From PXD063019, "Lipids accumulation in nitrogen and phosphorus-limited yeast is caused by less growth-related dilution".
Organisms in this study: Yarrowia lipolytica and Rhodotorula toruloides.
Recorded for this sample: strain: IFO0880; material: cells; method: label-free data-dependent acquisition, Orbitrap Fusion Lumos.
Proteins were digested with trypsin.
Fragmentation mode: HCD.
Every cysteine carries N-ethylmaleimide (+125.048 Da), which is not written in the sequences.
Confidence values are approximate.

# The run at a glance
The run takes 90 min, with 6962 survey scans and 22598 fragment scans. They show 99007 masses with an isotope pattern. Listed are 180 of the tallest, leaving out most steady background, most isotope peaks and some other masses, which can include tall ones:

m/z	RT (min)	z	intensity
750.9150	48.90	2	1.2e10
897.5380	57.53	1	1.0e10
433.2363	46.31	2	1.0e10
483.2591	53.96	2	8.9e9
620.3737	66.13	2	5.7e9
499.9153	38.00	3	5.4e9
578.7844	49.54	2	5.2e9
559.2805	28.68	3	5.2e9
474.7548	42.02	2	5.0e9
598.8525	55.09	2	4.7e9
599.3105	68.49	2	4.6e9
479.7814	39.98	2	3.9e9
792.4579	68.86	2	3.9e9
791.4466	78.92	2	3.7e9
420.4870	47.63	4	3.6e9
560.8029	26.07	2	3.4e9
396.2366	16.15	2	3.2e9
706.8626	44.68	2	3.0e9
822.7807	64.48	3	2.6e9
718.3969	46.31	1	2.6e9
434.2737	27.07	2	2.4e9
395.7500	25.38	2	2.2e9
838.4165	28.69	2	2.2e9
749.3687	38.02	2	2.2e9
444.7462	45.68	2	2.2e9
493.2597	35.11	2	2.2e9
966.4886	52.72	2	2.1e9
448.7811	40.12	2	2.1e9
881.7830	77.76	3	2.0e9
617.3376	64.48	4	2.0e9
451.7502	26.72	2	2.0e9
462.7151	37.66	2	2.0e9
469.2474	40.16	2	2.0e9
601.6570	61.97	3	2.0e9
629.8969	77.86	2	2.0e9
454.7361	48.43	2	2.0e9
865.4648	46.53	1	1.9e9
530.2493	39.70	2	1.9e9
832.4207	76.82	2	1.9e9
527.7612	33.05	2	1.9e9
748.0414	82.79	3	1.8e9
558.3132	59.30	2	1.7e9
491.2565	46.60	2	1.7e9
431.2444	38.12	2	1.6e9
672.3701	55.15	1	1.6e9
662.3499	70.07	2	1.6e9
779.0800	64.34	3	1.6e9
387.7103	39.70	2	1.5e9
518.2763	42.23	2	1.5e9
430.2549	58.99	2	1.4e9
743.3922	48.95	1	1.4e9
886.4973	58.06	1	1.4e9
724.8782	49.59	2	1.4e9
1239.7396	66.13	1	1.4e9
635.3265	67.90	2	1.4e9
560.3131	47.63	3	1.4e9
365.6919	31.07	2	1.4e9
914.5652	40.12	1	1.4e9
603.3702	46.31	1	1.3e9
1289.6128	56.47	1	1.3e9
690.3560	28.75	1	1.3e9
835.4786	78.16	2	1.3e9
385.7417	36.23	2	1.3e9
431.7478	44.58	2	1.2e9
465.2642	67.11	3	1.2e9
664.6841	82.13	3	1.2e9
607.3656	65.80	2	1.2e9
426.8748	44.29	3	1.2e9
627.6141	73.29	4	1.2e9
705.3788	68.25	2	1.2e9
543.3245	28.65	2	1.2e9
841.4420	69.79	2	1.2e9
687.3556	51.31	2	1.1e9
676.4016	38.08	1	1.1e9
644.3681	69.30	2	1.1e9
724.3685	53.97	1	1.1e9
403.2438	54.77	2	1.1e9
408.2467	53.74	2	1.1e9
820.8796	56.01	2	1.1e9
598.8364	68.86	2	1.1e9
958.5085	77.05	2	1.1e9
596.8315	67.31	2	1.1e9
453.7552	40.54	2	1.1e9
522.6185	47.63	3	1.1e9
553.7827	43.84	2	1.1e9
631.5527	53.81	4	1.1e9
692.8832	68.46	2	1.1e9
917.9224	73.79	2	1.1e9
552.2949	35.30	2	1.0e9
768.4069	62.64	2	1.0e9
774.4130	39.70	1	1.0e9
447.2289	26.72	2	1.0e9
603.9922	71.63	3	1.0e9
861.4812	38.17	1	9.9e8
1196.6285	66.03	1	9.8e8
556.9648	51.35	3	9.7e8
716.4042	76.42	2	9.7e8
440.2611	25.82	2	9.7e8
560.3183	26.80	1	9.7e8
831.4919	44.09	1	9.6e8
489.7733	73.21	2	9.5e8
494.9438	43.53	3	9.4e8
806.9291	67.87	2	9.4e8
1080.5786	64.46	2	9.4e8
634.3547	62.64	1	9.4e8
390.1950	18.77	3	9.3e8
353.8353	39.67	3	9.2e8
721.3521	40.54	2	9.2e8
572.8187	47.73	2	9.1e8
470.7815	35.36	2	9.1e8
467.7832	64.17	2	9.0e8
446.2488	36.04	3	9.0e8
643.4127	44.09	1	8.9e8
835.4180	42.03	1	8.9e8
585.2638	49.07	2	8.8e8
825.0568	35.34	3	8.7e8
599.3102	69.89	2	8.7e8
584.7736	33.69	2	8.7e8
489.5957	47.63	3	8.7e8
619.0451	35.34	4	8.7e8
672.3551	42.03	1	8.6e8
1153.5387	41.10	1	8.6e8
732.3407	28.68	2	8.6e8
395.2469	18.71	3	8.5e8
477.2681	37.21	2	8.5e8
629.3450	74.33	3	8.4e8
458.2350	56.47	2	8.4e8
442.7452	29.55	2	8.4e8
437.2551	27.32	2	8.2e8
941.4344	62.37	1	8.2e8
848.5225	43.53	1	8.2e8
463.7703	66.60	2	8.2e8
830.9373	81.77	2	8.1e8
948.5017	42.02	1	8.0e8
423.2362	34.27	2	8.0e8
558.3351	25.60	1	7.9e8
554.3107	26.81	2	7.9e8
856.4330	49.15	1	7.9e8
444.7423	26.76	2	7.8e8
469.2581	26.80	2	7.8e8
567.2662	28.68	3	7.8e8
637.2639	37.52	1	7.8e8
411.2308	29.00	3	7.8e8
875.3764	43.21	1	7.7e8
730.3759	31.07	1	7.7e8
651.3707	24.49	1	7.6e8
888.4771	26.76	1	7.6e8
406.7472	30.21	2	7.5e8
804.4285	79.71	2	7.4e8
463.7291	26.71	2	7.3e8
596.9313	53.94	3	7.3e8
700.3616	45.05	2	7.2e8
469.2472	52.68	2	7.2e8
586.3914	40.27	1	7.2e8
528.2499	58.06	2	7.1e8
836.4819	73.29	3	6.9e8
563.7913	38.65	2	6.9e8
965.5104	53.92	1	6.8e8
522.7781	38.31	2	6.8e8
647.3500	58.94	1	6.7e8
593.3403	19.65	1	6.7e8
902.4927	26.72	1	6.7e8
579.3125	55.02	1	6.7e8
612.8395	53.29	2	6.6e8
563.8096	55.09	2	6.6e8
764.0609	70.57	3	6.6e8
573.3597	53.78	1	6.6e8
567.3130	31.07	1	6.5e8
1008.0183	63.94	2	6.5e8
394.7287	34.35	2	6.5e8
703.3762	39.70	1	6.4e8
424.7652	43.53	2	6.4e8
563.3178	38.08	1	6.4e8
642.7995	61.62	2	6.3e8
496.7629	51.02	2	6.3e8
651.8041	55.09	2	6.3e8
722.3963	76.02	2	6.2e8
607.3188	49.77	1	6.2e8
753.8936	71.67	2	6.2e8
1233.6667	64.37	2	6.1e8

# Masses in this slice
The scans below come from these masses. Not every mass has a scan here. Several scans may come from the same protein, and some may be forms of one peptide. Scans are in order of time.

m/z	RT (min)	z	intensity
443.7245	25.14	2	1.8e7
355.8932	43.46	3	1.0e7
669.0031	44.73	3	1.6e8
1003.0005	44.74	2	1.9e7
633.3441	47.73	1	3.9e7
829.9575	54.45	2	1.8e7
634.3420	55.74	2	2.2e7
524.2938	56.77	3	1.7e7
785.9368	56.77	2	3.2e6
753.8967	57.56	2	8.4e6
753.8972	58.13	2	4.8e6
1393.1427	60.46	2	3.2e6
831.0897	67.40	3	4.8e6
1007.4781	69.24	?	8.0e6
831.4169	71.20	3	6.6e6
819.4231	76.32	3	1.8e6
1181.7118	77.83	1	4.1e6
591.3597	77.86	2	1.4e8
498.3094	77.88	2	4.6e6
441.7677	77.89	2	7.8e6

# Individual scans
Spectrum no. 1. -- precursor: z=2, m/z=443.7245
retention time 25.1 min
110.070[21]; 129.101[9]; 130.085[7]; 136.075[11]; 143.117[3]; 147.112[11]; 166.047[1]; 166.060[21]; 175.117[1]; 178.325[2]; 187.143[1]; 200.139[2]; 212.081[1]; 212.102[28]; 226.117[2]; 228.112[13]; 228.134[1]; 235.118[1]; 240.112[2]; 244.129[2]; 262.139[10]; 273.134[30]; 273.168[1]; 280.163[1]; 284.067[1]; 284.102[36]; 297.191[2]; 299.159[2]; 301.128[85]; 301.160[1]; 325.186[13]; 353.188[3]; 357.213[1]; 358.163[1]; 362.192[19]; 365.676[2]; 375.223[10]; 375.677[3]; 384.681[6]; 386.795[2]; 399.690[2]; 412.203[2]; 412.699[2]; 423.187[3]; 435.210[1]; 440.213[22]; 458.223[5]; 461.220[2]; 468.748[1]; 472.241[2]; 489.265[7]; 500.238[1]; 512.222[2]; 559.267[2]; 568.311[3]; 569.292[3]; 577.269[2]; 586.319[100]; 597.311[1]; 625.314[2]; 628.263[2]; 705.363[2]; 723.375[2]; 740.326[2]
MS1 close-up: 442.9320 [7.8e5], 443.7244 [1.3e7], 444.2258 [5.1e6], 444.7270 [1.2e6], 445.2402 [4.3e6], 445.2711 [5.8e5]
Marked peaks: immonium H 110.07; y1-H2O 129.10; y1-NH3 130.09; immonium Y 136.08; y1 147.11; int. NI-CO 200.14; int. PN 212.10; int. NI 228.13; int. HP 235.12; y2-H2O 244.13; y2 262.14; a2 273.13; b2 301.13; int. PNI 325.19; y6-H2O++ 353.19; y3-H2O 357.21; y6++ 362.19; y3 375.22; prec-NH3++ 435.21; int. PNID 440.21; y4-NH3 472.24; y4 489.27; b4 512.22; y5-H2O 568.31; y5-NH3 569.29; y5 586.32; a5 597.31; b5 625.31; y6-H2O 705.36; y6 723.38; b6 740.33
Interpretation: YHPNIDK, probability 99%
Protein: E2 ubiquitin-conjugating enzyme (Rt10032_c12g4745, A0A511KK17)

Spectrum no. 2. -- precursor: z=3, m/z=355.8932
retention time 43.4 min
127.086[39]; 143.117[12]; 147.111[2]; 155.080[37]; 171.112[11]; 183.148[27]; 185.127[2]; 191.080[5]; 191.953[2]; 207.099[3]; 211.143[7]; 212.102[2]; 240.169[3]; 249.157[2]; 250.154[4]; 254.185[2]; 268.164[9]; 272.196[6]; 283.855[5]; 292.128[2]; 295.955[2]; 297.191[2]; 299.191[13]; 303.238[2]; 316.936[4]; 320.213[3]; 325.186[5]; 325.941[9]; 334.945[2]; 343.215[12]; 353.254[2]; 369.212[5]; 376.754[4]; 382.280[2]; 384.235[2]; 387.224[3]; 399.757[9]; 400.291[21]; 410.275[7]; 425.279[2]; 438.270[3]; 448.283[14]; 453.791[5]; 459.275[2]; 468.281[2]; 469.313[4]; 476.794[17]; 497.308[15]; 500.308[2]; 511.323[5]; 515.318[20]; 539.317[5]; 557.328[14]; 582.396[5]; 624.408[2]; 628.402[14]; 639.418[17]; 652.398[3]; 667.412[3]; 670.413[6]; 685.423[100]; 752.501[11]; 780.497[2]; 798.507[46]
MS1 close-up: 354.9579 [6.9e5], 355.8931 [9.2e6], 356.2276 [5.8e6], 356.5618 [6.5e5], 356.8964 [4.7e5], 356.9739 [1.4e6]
Marked peaks: y1 147.11; y3++ 171.11; y4 438.27; y9-NH3++ 468.28; y9++ 476.79; y5 539.32; b6 628.40
Interpretation: IKLATTPPPK, probability 45%
Protein: RHTO0S01e05292g1_1 (RHTO0S_01e05292g, A0A061ADU2), if the peptide is right

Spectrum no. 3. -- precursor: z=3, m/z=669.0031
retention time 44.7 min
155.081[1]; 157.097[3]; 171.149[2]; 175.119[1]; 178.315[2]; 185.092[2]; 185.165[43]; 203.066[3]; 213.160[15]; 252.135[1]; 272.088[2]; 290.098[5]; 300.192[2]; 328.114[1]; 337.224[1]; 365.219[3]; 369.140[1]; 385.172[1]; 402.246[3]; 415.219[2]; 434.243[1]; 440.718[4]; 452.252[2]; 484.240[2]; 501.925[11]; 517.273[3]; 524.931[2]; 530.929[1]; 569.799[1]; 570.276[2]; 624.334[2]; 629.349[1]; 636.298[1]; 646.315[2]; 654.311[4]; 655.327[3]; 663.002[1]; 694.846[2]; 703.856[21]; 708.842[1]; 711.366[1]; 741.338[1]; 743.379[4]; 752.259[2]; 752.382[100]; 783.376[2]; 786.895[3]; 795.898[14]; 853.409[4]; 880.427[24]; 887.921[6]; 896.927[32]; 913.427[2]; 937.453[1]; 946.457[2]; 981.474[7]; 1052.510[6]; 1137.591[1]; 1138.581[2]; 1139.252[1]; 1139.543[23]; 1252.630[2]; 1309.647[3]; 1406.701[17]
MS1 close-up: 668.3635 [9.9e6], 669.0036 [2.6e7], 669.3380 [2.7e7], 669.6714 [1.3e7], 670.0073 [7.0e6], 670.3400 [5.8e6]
Marked peaks: int. PG 155.08; int. SP-CO 157.10; y1 175.12; int. SP 185.09; a2 185.17; int. SD 203.07; b2 213.16; int. PPG 252.14; int. SDS-H2O 272.09; int. SDS 290.10; b3 300.19; int. PPGI 365.22; y3 402.25; b4 415.22; y7++ 440.72; int. PPGIS 452.25; b5-H2O 484.24; y4 517.27; y10++ 570.28; y5 646.32; y12++ 655.33; prec-H2O+++ 663.00; y13-H2O++ 694.85; y13++ 703.86; y14-H2O++ 743.38; y14++ 752.38; y6 783.38; y15-H2O++ 786.90; y15++ 795.90; y16++ 853.41; y7 880.43; y17-H2O++ 887.92; y17++ 896.93; y18-H2O++ 937.45; y18++ 946.46; y8 981.47; y9 1052.51; y10 1139.54; y11 1252.63; y12 1309.65; y13 1406.70
Interpretation: LVSDSPPGISATPHEDNLR, probability 99%
Protein: E2 ubiquitin-conjugating enzyme (Rt10032_c12g4745, A0A511KK17)

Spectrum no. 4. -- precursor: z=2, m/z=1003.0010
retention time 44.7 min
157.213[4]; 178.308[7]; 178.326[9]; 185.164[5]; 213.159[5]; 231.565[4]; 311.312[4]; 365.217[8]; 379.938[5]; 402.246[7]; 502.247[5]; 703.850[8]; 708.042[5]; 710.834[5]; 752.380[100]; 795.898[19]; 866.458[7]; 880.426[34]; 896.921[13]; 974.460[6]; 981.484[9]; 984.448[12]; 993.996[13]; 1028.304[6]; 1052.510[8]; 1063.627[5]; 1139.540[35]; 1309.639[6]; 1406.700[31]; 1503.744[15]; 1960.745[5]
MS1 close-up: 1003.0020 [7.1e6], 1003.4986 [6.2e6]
The same neutral mass as scan 3, in a different charge state and at about the same time. The peaks in common include that scan's y9, y10, y12, y13, y13++, y14++, y15++ and y17++.
Marked peaks: a2 185.16; b2 213.16; int. PPGI 365.22; y3 402.25; b5 502.25; y13++ 703.85; y14++ 752.38; y15++ 795.90; b9 866.46; y7 880.43; y17++ 896.92; y8 981.48; prec-H2O++ 994.00; y9 1052.51; y10 1139.54; y12 1309.64; y13 1406.70; y14 1503.74
Interpretation: LVSDSPPGISATPHEDNLR, probability 99%
Protein: E2 ubiquitin-conjugating enzyme (Rt10032_c12g4745, A0A511KK17)

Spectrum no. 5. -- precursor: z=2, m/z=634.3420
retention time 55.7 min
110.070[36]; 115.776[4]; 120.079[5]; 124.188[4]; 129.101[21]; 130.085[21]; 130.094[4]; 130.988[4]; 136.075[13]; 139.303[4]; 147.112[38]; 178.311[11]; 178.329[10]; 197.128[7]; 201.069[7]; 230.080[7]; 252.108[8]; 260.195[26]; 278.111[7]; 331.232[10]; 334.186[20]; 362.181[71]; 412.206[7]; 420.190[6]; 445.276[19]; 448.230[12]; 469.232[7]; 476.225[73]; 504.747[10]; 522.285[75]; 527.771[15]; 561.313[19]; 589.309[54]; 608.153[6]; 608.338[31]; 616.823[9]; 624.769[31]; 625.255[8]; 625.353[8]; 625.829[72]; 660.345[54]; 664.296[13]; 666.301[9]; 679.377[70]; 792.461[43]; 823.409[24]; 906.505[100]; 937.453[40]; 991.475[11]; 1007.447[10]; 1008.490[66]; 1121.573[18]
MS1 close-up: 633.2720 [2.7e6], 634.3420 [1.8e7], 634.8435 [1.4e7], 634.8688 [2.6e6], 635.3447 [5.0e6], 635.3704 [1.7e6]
Marked peaks: immonium H 110.07; y1-H2O 129.10; y1-NH3 130.09; immonium Y 136.08; y1 147.11; a2 197.13; int. HN 252.11; y2 260.20; int. YN 278.11; y3 331.23; a3 334.19; b3 362.18; b7++ 412.21; int. AYNA 420.19; y4 445.28; a4 448.23; b8++ 469.23; b4 476.23; b9++ 504.75; y9++ 522.29; a5 561.31; b5 589.31; y5 608.34; prec-NH3++ 625.83; b6 660.35; y6 679.38; y7 792.46; b7 823.41; y8 906.51; b8 937.45; b9 1008.49; b10 1121.57
Interpretation: (pyro)-QIHNLAYNALK, probability 99%
Protein: Serine/threonine-protein phosphatase 2A 56 kDa regulatory subunit (FGENESH: predicted gene_7.32, A0A0K3CKS0)

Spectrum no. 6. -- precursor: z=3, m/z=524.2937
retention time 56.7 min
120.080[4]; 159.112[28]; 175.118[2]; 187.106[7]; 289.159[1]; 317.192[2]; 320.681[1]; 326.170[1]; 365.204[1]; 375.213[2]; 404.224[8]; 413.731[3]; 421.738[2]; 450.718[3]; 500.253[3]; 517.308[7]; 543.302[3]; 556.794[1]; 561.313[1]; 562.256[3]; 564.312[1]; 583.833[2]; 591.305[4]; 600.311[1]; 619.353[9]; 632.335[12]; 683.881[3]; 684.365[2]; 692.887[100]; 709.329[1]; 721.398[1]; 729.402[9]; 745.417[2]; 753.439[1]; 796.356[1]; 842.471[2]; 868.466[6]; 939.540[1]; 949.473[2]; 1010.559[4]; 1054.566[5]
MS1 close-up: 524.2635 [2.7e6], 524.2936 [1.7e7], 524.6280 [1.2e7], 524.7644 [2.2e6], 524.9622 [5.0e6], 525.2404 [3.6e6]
Marked peaks: immonium F 120.08; a2 159.11; y1 175.12; b2 187.11; y3 317.19; b6-H2O++ 320.68; int. PID 326.17; b7++ 365.20; int. FAR 375.21; y4 404.22; b8++ 413.73; y8++ 421.74; y5 517.31; b5-H2O 543.30; b5 561.31; y11++ 583.83; y12++ 619.35; y6 632.34; y13-H2O++ 683.88; y13++ 692.89; b7 729.40; y7 745.42; y8 842.47; b9 939.54; y10 1010.56; b10 1054.57
Interpretation: SVFARPAPIDLSAAR, probability 99%
Protein: FGENESH: predicted gene_5.371 protein (FGENESH: predicted gene_5.371, A0A0K3CEJ1)

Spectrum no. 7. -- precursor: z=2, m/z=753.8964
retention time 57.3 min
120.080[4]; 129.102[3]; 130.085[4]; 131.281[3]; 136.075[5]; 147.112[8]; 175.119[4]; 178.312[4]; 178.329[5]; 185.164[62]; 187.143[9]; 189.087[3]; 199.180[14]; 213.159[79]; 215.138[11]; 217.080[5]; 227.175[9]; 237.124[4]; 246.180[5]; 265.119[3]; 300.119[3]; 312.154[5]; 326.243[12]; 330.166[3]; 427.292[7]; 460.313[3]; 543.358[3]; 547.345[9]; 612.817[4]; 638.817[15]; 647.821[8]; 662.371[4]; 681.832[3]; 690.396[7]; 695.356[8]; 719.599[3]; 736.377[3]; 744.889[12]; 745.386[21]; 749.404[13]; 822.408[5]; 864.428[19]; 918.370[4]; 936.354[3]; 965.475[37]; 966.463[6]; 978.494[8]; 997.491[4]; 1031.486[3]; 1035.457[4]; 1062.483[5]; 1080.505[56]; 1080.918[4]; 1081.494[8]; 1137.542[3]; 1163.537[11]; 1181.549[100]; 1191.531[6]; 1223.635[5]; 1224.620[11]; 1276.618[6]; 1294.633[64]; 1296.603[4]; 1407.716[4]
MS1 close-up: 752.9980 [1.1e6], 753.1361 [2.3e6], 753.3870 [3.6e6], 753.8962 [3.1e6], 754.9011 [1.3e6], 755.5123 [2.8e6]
Marked peaks: y1-H2O 129.10; y1-NH3 130.09; y1 147.11; a2 185.16; int. LT-CO 187.14; int. ST 189.09; int. LL-CO 199.18; b2 213.16; int. LT 215.14; int. TD 217.08; int. LL 227.18; y2 246.18; int. LTD-H2O 312.15; b3 326.24; int. LTD 330.17; b4 427.29; y4 460.31; y5 547.35; y12-H2O++ 638.82; y12++ 647.82; y6 662.37; y13-H2O++ 695.36; prec-H2O++ 744.89; prec-NH3++ 745.39; y7 749.40; y8 864.43; y9 965.48; y10-H2O 1062.48; y10 1080.51; y11-H2O 1163.54; y11 1181.55; y12-H2O 1276.62; y12 1294.63; y13 1407.72
Interpretation: VLLTDTDSDSTLVK, probability 99%
Protein: DNA-directed RNA polymerase subunit beta (Rt10032_c15g5549, A0A511KMB6)

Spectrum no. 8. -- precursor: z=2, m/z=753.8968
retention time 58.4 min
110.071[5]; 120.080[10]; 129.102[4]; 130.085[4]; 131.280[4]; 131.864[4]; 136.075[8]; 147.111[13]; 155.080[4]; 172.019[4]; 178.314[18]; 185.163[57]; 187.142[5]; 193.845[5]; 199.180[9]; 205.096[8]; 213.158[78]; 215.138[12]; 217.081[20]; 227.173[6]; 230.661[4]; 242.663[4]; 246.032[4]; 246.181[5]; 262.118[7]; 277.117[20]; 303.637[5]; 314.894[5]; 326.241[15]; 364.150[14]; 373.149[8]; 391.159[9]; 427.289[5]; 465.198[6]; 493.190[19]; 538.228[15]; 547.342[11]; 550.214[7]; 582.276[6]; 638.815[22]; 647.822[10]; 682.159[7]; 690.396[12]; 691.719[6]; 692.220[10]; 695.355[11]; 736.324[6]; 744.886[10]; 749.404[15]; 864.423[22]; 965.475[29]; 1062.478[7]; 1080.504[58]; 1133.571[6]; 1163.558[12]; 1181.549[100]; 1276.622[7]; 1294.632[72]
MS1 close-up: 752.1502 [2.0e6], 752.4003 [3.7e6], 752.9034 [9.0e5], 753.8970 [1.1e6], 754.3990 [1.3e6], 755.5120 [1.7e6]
The same precursor as scan 7. The peaks in common include scan 7's y5, y7, y8, y9, y10, y11, y12 and y12++.
Marked peaks: y1-H2O 129.10; y1-NH3 130.09; y1 147.11; a2 185.16; int. LT-CO 187.14; int. LL-CO 199.18; b2 213.16; int. LT 215.14; int. TD 217.08; int. LL 227.17; y2 246.18; b3 326.24; b4 427.29; y5 547.34; y11-H2O++ 582.28; y12-H2O++ 638.82; y12++ 647.82; y13-H2O++ 695.36; prec-H2O++ 744.89; y7 749.40; y8 864.42; y9 965.48; y10-H2O 1062.48; y10 1080.50; y11-H2O 1163.56; y11 1181.55; y12-H2O 1276.62; y12 1294.63
Interpretation: VLLTDTDSDSTLVK, probability 99%
Protein: DNA-directed RNA polymerase subunit beta (Rt10032_c15g5549, A0A511KMB6)

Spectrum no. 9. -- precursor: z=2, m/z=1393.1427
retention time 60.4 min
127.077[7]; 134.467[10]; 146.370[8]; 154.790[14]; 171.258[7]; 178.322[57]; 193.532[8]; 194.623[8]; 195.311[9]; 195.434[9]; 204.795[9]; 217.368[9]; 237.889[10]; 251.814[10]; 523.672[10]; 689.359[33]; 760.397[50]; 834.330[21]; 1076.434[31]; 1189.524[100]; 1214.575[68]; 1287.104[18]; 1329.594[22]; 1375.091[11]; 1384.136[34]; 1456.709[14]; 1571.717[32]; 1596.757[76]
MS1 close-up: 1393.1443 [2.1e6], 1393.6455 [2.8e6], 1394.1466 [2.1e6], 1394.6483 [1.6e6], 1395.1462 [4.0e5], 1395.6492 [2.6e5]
Marked peaks: y6 689.36; y7 760.40; b8 834.33; b10 1076.43; b11 1189.52; y13 1214.58; y26++ 1287.10; y14 1329.59; prec-H2O++ 1384.14; b15 1571.72; y17 1596.76
Interpretation: (pyro)-QTPSNAHDNQLPGIDGPGGADAPASTWK, probability 90%
Protein: DNA-directed RNA polymerase subunit beta (Rt10032_c15g5549, A0A511KMB6)

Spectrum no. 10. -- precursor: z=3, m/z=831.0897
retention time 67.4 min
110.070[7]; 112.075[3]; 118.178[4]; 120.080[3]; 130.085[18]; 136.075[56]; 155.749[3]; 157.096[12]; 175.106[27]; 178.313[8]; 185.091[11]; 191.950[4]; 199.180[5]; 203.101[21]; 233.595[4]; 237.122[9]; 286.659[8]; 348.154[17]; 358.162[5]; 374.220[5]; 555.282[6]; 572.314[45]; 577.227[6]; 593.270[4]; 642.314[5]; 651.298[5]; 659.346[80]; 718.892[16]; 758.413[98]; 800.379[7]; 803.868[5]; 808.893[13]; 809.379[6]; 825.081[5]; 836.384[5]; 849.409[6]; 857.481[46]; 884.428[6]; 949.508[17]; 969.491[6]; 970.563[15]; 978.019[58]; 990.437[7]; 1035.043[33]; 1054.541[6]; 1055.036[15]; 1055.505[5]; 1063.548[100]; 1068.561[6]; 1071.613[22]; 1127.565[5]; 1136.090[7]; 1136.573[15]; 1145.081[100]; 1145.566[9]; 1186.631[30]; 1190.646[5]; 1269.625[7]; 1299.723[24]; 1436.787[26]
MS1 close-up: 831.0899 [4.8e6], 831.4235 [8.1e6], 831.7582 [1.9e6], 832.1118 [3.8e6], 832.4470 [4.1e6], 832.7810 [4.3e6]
Marked peaks: immonium H 110.07; immonium Y 136.08; a2 175.11; b2-H2O 185.09; b2 203.10; y5++ 286.66; b3-H2O 348.15; y5-NH3 555.28; y5 572.31; b6-NH3 577.23; y6-NH3 642.31; y6 659.35; y13++ 718.89; y7 758.41; b15-H2O++ 808.89; b15-NH3++ 809.38; prec-H2O+++ 825.08; y8 857.48; y17++ 949.51; y9 970.56; y18++ 978.02; y19++ 1035.04; y20-H2O++ 1054.54; y20-NH3++ 1055.04; y20++ 1063.55; y10 1071.61; y21-NH3++ 1136.57; y21++ 1145.08; y11 1186.63; y12 1299.72; y13 1436.79
Interpretation: TTYGNGGQYIHLDTLVVSPTAQR, probability 99%
Protein: BY PROTMAP: gi|472585471|gb|EMS23025.1| acetyltransferase GNAT family [Rhodosporidium toruloides NP11] gi|647399415|emb|CDR44166.1| RHTO0S09e00760g1_1 [Rhodosporidium toruloides] (FGENESH: predicted gene_11.304, A0A0K3CMN7)

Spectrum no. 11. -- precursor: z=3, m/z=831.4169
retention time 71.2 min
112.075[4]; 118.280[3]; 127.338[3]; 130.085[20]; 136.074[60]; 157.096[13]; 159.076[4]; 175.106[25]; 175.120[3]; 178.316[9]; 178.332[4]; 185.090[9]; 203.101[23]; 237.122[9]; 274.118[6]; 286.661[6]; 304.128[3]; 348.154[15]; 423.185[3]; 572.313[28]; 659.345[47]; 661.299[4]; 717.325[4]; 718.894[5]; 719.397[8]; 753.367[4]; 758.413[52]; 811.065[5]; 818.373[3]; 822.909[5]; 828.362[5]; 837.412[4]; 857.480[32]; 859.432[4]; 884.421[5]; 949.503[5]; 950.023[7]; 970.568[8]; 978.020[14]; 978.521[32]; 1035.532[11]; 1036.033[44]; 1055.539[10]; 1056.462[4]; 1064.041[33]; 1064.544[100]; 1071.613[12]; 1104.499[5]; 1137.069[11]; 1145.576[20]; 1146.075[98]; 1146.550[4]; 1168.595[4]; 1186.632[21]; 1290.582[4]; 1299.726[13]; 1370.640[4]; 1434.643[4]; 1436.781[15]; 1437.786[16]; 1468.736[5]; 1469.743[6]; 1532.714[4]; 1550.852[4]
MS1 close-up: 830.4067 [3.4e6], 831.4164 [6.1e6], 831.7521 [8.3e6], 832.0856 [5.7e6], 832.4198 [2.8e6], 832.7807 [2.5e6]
Against scan 10, this peptide measures about 0.98 Da heavier. Recurring here: that scan's y9, y10, y11, y12, y13, y13++, y17++ and y18++. Moved by the same mass, divided by the ion's charge: scan 10's y19++ to 1035.53, y20++ to 1064.04, y21++ to 1145.58.
Marked peaks: immonium Y 136.07; a2 175.11; y1 175.12; b2-H2O 185.09; b2 203.10; y5++ 286.66; b3-H2O 348.15; b4 423.19; y5 572.31; y6 659.35; y13++ 718.89; y7 758.41; y8 857.48; y17++ 949.50; y9 970.57; y18++ 978.02; y19++ 1035.53; y20-NH3++ 1055.54; b10 1056.46; y20++ 1064.04; y10 1071.61; y21-NH3++ 1137.07; y21++ 1145.58; y11 1186.63; y12 1299.73; y13 1436.78; y13 iso1 1437.79
Interpretation: TTYGN(deam)GGQYIHLDTLVVSPTAQR, probability 98%
Protein: BY PROTMAP: gi|472585471|gb|EMS23025.1| acetyltransferase GNAT family [Rhodosporidium toruloides NP11] gi|647399415|emb|CDR44166.1| RHTO0S09e00760g1_1 [Rhodosporidium toruloides] (FGENESH: predicted gene_11.304, A0A0K3CMN7)

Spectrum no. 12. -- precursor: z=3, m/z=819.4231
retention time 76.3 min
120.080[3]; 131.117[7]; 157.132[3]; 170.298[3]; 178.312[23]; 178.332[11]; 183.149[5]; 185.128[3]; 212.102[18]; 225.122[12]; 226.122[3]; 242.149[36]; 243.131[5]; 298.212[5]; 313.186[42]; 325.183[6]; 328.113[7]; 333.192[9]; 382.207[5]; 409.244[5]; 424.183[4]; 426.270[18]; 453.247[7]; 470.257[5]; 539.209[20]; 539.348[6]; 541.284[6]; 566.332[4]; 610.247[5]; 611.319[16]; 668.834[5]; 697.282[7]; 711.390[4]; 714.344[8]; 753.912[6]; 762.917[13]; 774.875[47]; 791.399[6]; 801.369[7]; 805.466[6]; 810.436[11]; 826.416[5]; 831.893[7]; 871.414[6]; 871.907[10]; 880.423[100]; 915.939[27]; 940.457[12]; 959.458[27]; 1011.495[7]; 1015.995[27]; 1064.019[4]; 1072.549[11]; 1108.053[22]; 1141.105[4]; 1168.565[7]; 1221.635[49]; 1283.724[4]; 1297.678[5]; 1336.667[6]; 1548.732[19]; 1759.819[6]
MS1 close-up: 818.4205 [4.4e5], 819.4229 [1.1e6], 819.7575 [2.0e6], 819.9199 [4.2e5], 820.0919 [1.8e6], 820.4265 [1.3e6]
Marked peaks: int. AL-CO 157.13; int. AL 185.13; int. PN 212.10; b2-NH3 225.12; b2 242.15; int. ALL 298.21; b3 313.19; int. PDD 328.11; y2 333.19; b4-NH3 409.24; int. PNPD 424.18; b4 426.27; int. PNPDD 539.21; b5 539.35; y4 541.28; y11++ 611.32; y12++ 668.83; y6 711.39; y14++ 774.88; y7 826.42; y15++ 831.89; y16-H2O++ 871.41; y16-NH3++ 871.91; y16++ 880.42; y17++ 915.94; y8 940.46; y18++ 959.46; y9 1011.50; y19++ 1016.00; y20-NH3++ 1064.02; y20++ 1072.55; y21++ 1108.05; y11 1221.64; y12 1336.67; y14 1548.73; y16 1759.82
Interpretation: IQALLSAPNPDDPLANDVAAHWK, probability 99%
Protein: E2 ubiquitin-conjugating enzyme (Rt10032_c12g4745, A0A511KK17)

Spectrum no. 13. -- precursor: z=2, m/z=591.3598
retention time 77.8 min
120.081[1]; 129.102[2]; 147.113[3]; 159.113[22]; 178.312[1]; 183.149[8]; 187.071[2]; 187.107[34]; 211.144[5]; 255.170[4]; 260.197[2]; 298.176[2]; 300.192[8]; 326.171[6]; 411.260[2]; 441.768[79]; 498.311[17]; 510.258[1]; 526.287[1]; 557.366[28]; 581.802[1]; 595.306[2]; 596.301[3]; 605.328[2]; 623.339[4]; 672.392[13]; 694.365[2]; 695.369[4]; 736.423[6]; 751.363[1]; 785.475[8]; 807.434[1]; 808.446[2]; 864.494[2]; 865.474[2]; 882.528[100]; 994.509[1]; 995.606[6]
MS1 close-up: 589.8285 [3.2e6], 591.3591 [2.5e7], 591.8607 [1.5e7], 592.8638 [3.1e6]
Marked peaks: y1-H2O 129.10; y1 147.11; a2 159.11; int. IP-CO 183.15; b2 187.11; int. IP 211.14; y2 260.20; int. PSI 298.18; b3 300.19; int. PID 326.17; int. PSIL 411.26; y8++ 441.77; y9++ 498.31; int. PIDPS 510.26; y5 557.37; int. PIDPSI 623.34; y6 672.39; y7 785.48; y8 882.53; y9 995.61
Interpretation: SVIPIDPSILK, probability 99%
Protein: Serine/threonine-protein phosphatase 2A 56 kDa regulatory subunit (FGENESH: predicted gene_7.32, A0A0K3CKS0)

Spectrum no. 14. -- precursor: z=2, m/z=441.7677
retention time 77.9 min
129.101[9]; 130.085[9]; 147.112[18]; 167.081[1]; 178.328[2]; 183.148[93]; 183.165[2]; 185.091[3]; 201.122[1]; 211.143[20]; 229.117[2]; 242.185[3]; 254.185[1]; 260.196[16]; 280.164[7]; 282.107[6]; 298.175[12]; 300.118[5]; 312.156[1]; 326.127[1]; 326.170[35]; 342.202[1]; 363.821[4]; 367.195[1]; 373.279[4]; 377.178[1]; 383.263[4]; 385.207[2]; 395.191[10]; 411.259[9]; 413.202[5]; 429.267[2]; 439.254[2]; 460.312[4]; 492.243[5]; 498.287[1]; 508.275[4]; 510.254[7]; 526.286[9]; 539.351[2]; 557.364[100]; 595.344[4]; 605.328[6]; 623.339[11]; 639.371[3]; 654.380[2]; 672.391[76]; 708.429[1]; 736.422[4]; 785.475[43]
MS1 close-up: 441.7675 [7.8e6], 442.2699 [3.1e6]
Relative to scan 13, this peptide measures about 299.18 Da lighter. The two peak together, so the shorter may have broken off the longer in the ion source. Recurring here: that scan's y1, y2, y5, y6 and y7.
Marked peaks: y1-H2O 129.10; y1-NH3 130.09; y1 147.11; int. PS-H2O 167.08; a2 183.15; int. PS 185.09; int. SI 201.12; b2 211.14; int. ID 229.12; y2-H2O 242.19; y2 260.20; int. DPS-H2O 282.11; a3 298.18; int. DPS 300.12; b3 326.17; y3 373.28; int. PSIL 411.26; int. IDPS 413.20; y4 460.31; b5-H2O 492.24; b5 510.25; y5-H2O 539.35; y5 557.36; a6 595.34; b6-H2O 605.33; b6 623.34; y6-H2O 654.38; y6 672.39; a7 708.43; b7 736.42; y7 785.48
Interpretation: PIDPSILK, probability 99%
Protein: Serine/threonine-protein phosphatase 2A 56 kDa regulatory subunit (FGENESH: predicted gene_7.32, A0A0K3CKS0)

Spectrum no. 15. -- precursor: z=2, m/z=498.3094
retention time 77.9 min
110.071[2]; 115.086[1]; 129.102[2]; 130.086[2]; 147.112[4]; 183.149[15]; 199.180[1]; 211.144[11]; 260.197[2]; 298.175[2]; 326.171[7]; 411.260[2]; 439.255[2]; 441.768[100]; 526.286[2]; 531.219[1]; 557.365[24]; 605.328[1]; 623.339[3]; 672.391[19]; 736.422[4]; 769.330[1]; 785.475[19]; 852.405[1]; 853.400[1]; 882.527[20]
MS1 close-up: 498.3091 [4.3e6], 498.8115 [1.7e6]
Against scan 14, this peptide measures about 113.08 Da heavier. The two peak together, so the shorter may have broken off the longer in the ion source. Shared peaks include scan 14's y1, y2, y5, y6 and y7. Moved by the same mass: scan 14's b3 to 439.26 (b4 here), b5 to 623.34 (b6 here), b6 to 736.42 (b7 here).
Marked peaks: y1-H2O 129.10; y1-NH3 130.09; y1 147.11; a2 183.15; b2 211.14; y2 260.20; int. PSI 298.18; int. PID 326.17; a4 411.26; b4 439.26; y8++ 441.77; y5 557.37; b6-H2O 605.33; b6 623.34; y6 672.39; b7 736.42; y7 785.48; y8 882.53
Interpretation: IPIDPSILK, probability 99%
Protein: Serine/threonine-protein phosphatase 2A 56 kDa regulatory subunit (FGENESH: predicted gene_7.32, A0A0K3CKS0)

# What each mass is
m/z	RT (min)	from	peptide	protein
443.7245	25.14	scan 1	YHPNIDK	E2 ubiquitin-conjugating enzyme (A0A511KK17)
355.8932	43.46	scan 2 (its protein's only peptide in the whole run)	IKLATTPPPK (only a guess)	RHTO0S01e05292g1_1 (A0A061ADU2), if the peptide is right (rests on one peptide)
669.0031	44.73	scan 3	LVSDSPPGISATPHEDNLR	E2 ubiquitin-conjugating enzyme (A0A511KK17)
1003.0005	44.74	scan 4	LVSDSPPGISATPHEDNLR	E2 ubiquitin-conjugating enzyme (A0A511KK17)
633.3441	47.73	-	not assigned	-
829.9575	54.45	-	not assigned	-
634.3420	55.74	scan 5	(pyro)-QIHNLAYNALK	Serine/threonine-protein phosphatase 2A 56 kDa regulatory subunit (A0A0K3CKS0)
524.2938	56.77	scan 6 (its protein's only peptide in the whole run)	SVFARPAPIDLSAAR	FGENESH: predicted gene_5.371 protein (A0A0K3CEJ1) (rests on one peptide)
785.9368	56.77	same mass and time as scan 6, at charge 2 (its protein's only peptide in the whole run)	SVFARPAPIDLSAAR	FGENESH: predicted gene_5.371 protein (A0A0K3CEJ1) (rests on one peptide)
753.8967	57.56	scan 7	VLLTDTDSDSTLVK	DNA-directed RNA polymerase subunit beta (A0A511KMB6)
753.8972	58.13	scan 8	VLLTDTDSDSTLVK	DNA-directed RNA polymerase subunit beta (A0A511KMB6)
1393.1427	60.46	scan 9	(pyro)-QTPSNAHDNQLPGIDGPGGADAPASTWK	DNA-directed RNA polymerase subunit beta (A0A511KMB6)
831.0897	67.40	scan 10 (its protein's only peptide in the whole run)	TTYGNGGQYIHLDTLVVSPTAQR	BY PROTMAP: gi|472585471|gb|EMS23025.1| acetyltransferase GNAT family [Rhodosporidium toruloides NP11] gi|647399415|emb|CDR44166.1| RHTO0S09e00760g1_1 [Rhodosporidium toruloides] (A0A0K3CMN7) (rests on one peptide)
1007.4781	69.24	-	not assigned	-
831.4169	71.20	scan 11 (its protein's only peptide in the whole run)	TTYGN(deam)GGQYIHLDTLVVSPTAQR	BY PROTMAP: gi|472585471|gb|EMS23025.1| acetyltransferase GNAT family [Rhodosporidium toruloides NP11] gi|647399415|emb|CDR44166.1| RHTO0S09e00760g1_1 [Rhodosporidium toruloides] (A0A0K3CMN7) (rests on one peptide)
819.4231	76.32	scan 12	IQALLSAPNPDDPLANDVAAHWK	E2 ubiquitin-conjugating enzyme (A0A511KK17)
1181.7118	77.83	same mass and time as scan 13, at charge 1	SVIPIDPSILK	Serine/threonine-protein phosphatase 2A 56 kDa regulatory subunit (A0A0K3CKS0)
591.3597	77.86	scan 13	SVIPIDPSILK	Serine/threonine-protein phosphatase 2A 56 kDa regulatory subunit (A0A0K3CKS0)
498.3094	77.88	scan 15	IPIDPSILK	Serine/threonine-protein phosphatase 2A 56 kDa regulatory subunit (A0A0K3CKS0)
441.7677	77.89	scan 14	PIDPSILK	Serine/threonine-protein phosphatase 2A 56 kDa regulatory subunit (A0A0K3CKS0)

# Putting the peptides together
- Scans 1, 3, 4 and 12: 3 peptides of E2 ubiquitin-conjugating enzyme (Rt10032_c12g4745, A0A511KK17). These scans cover residues 18-36, 79-85 and 111-133 of its 152 residues.
- Scans 5, 13, 14 and 15: 4 peptides of Serine/threonine-protein phosphatase 2A 56 kDa regulatory subunit (FGENESH: predicted gene_7.32, A0A0K3CKS0). These scans cover residues 632-642 and 817-827 of its 859 residues.
- Scans 7, 8 and 9: 2 peptides of DNA-directed RNA polymerase subunit beta (Rt10032_c15g5549, A0A511KMB6). These scans cover residues 1005-1032 and 1049-1062 of its 1312 residues.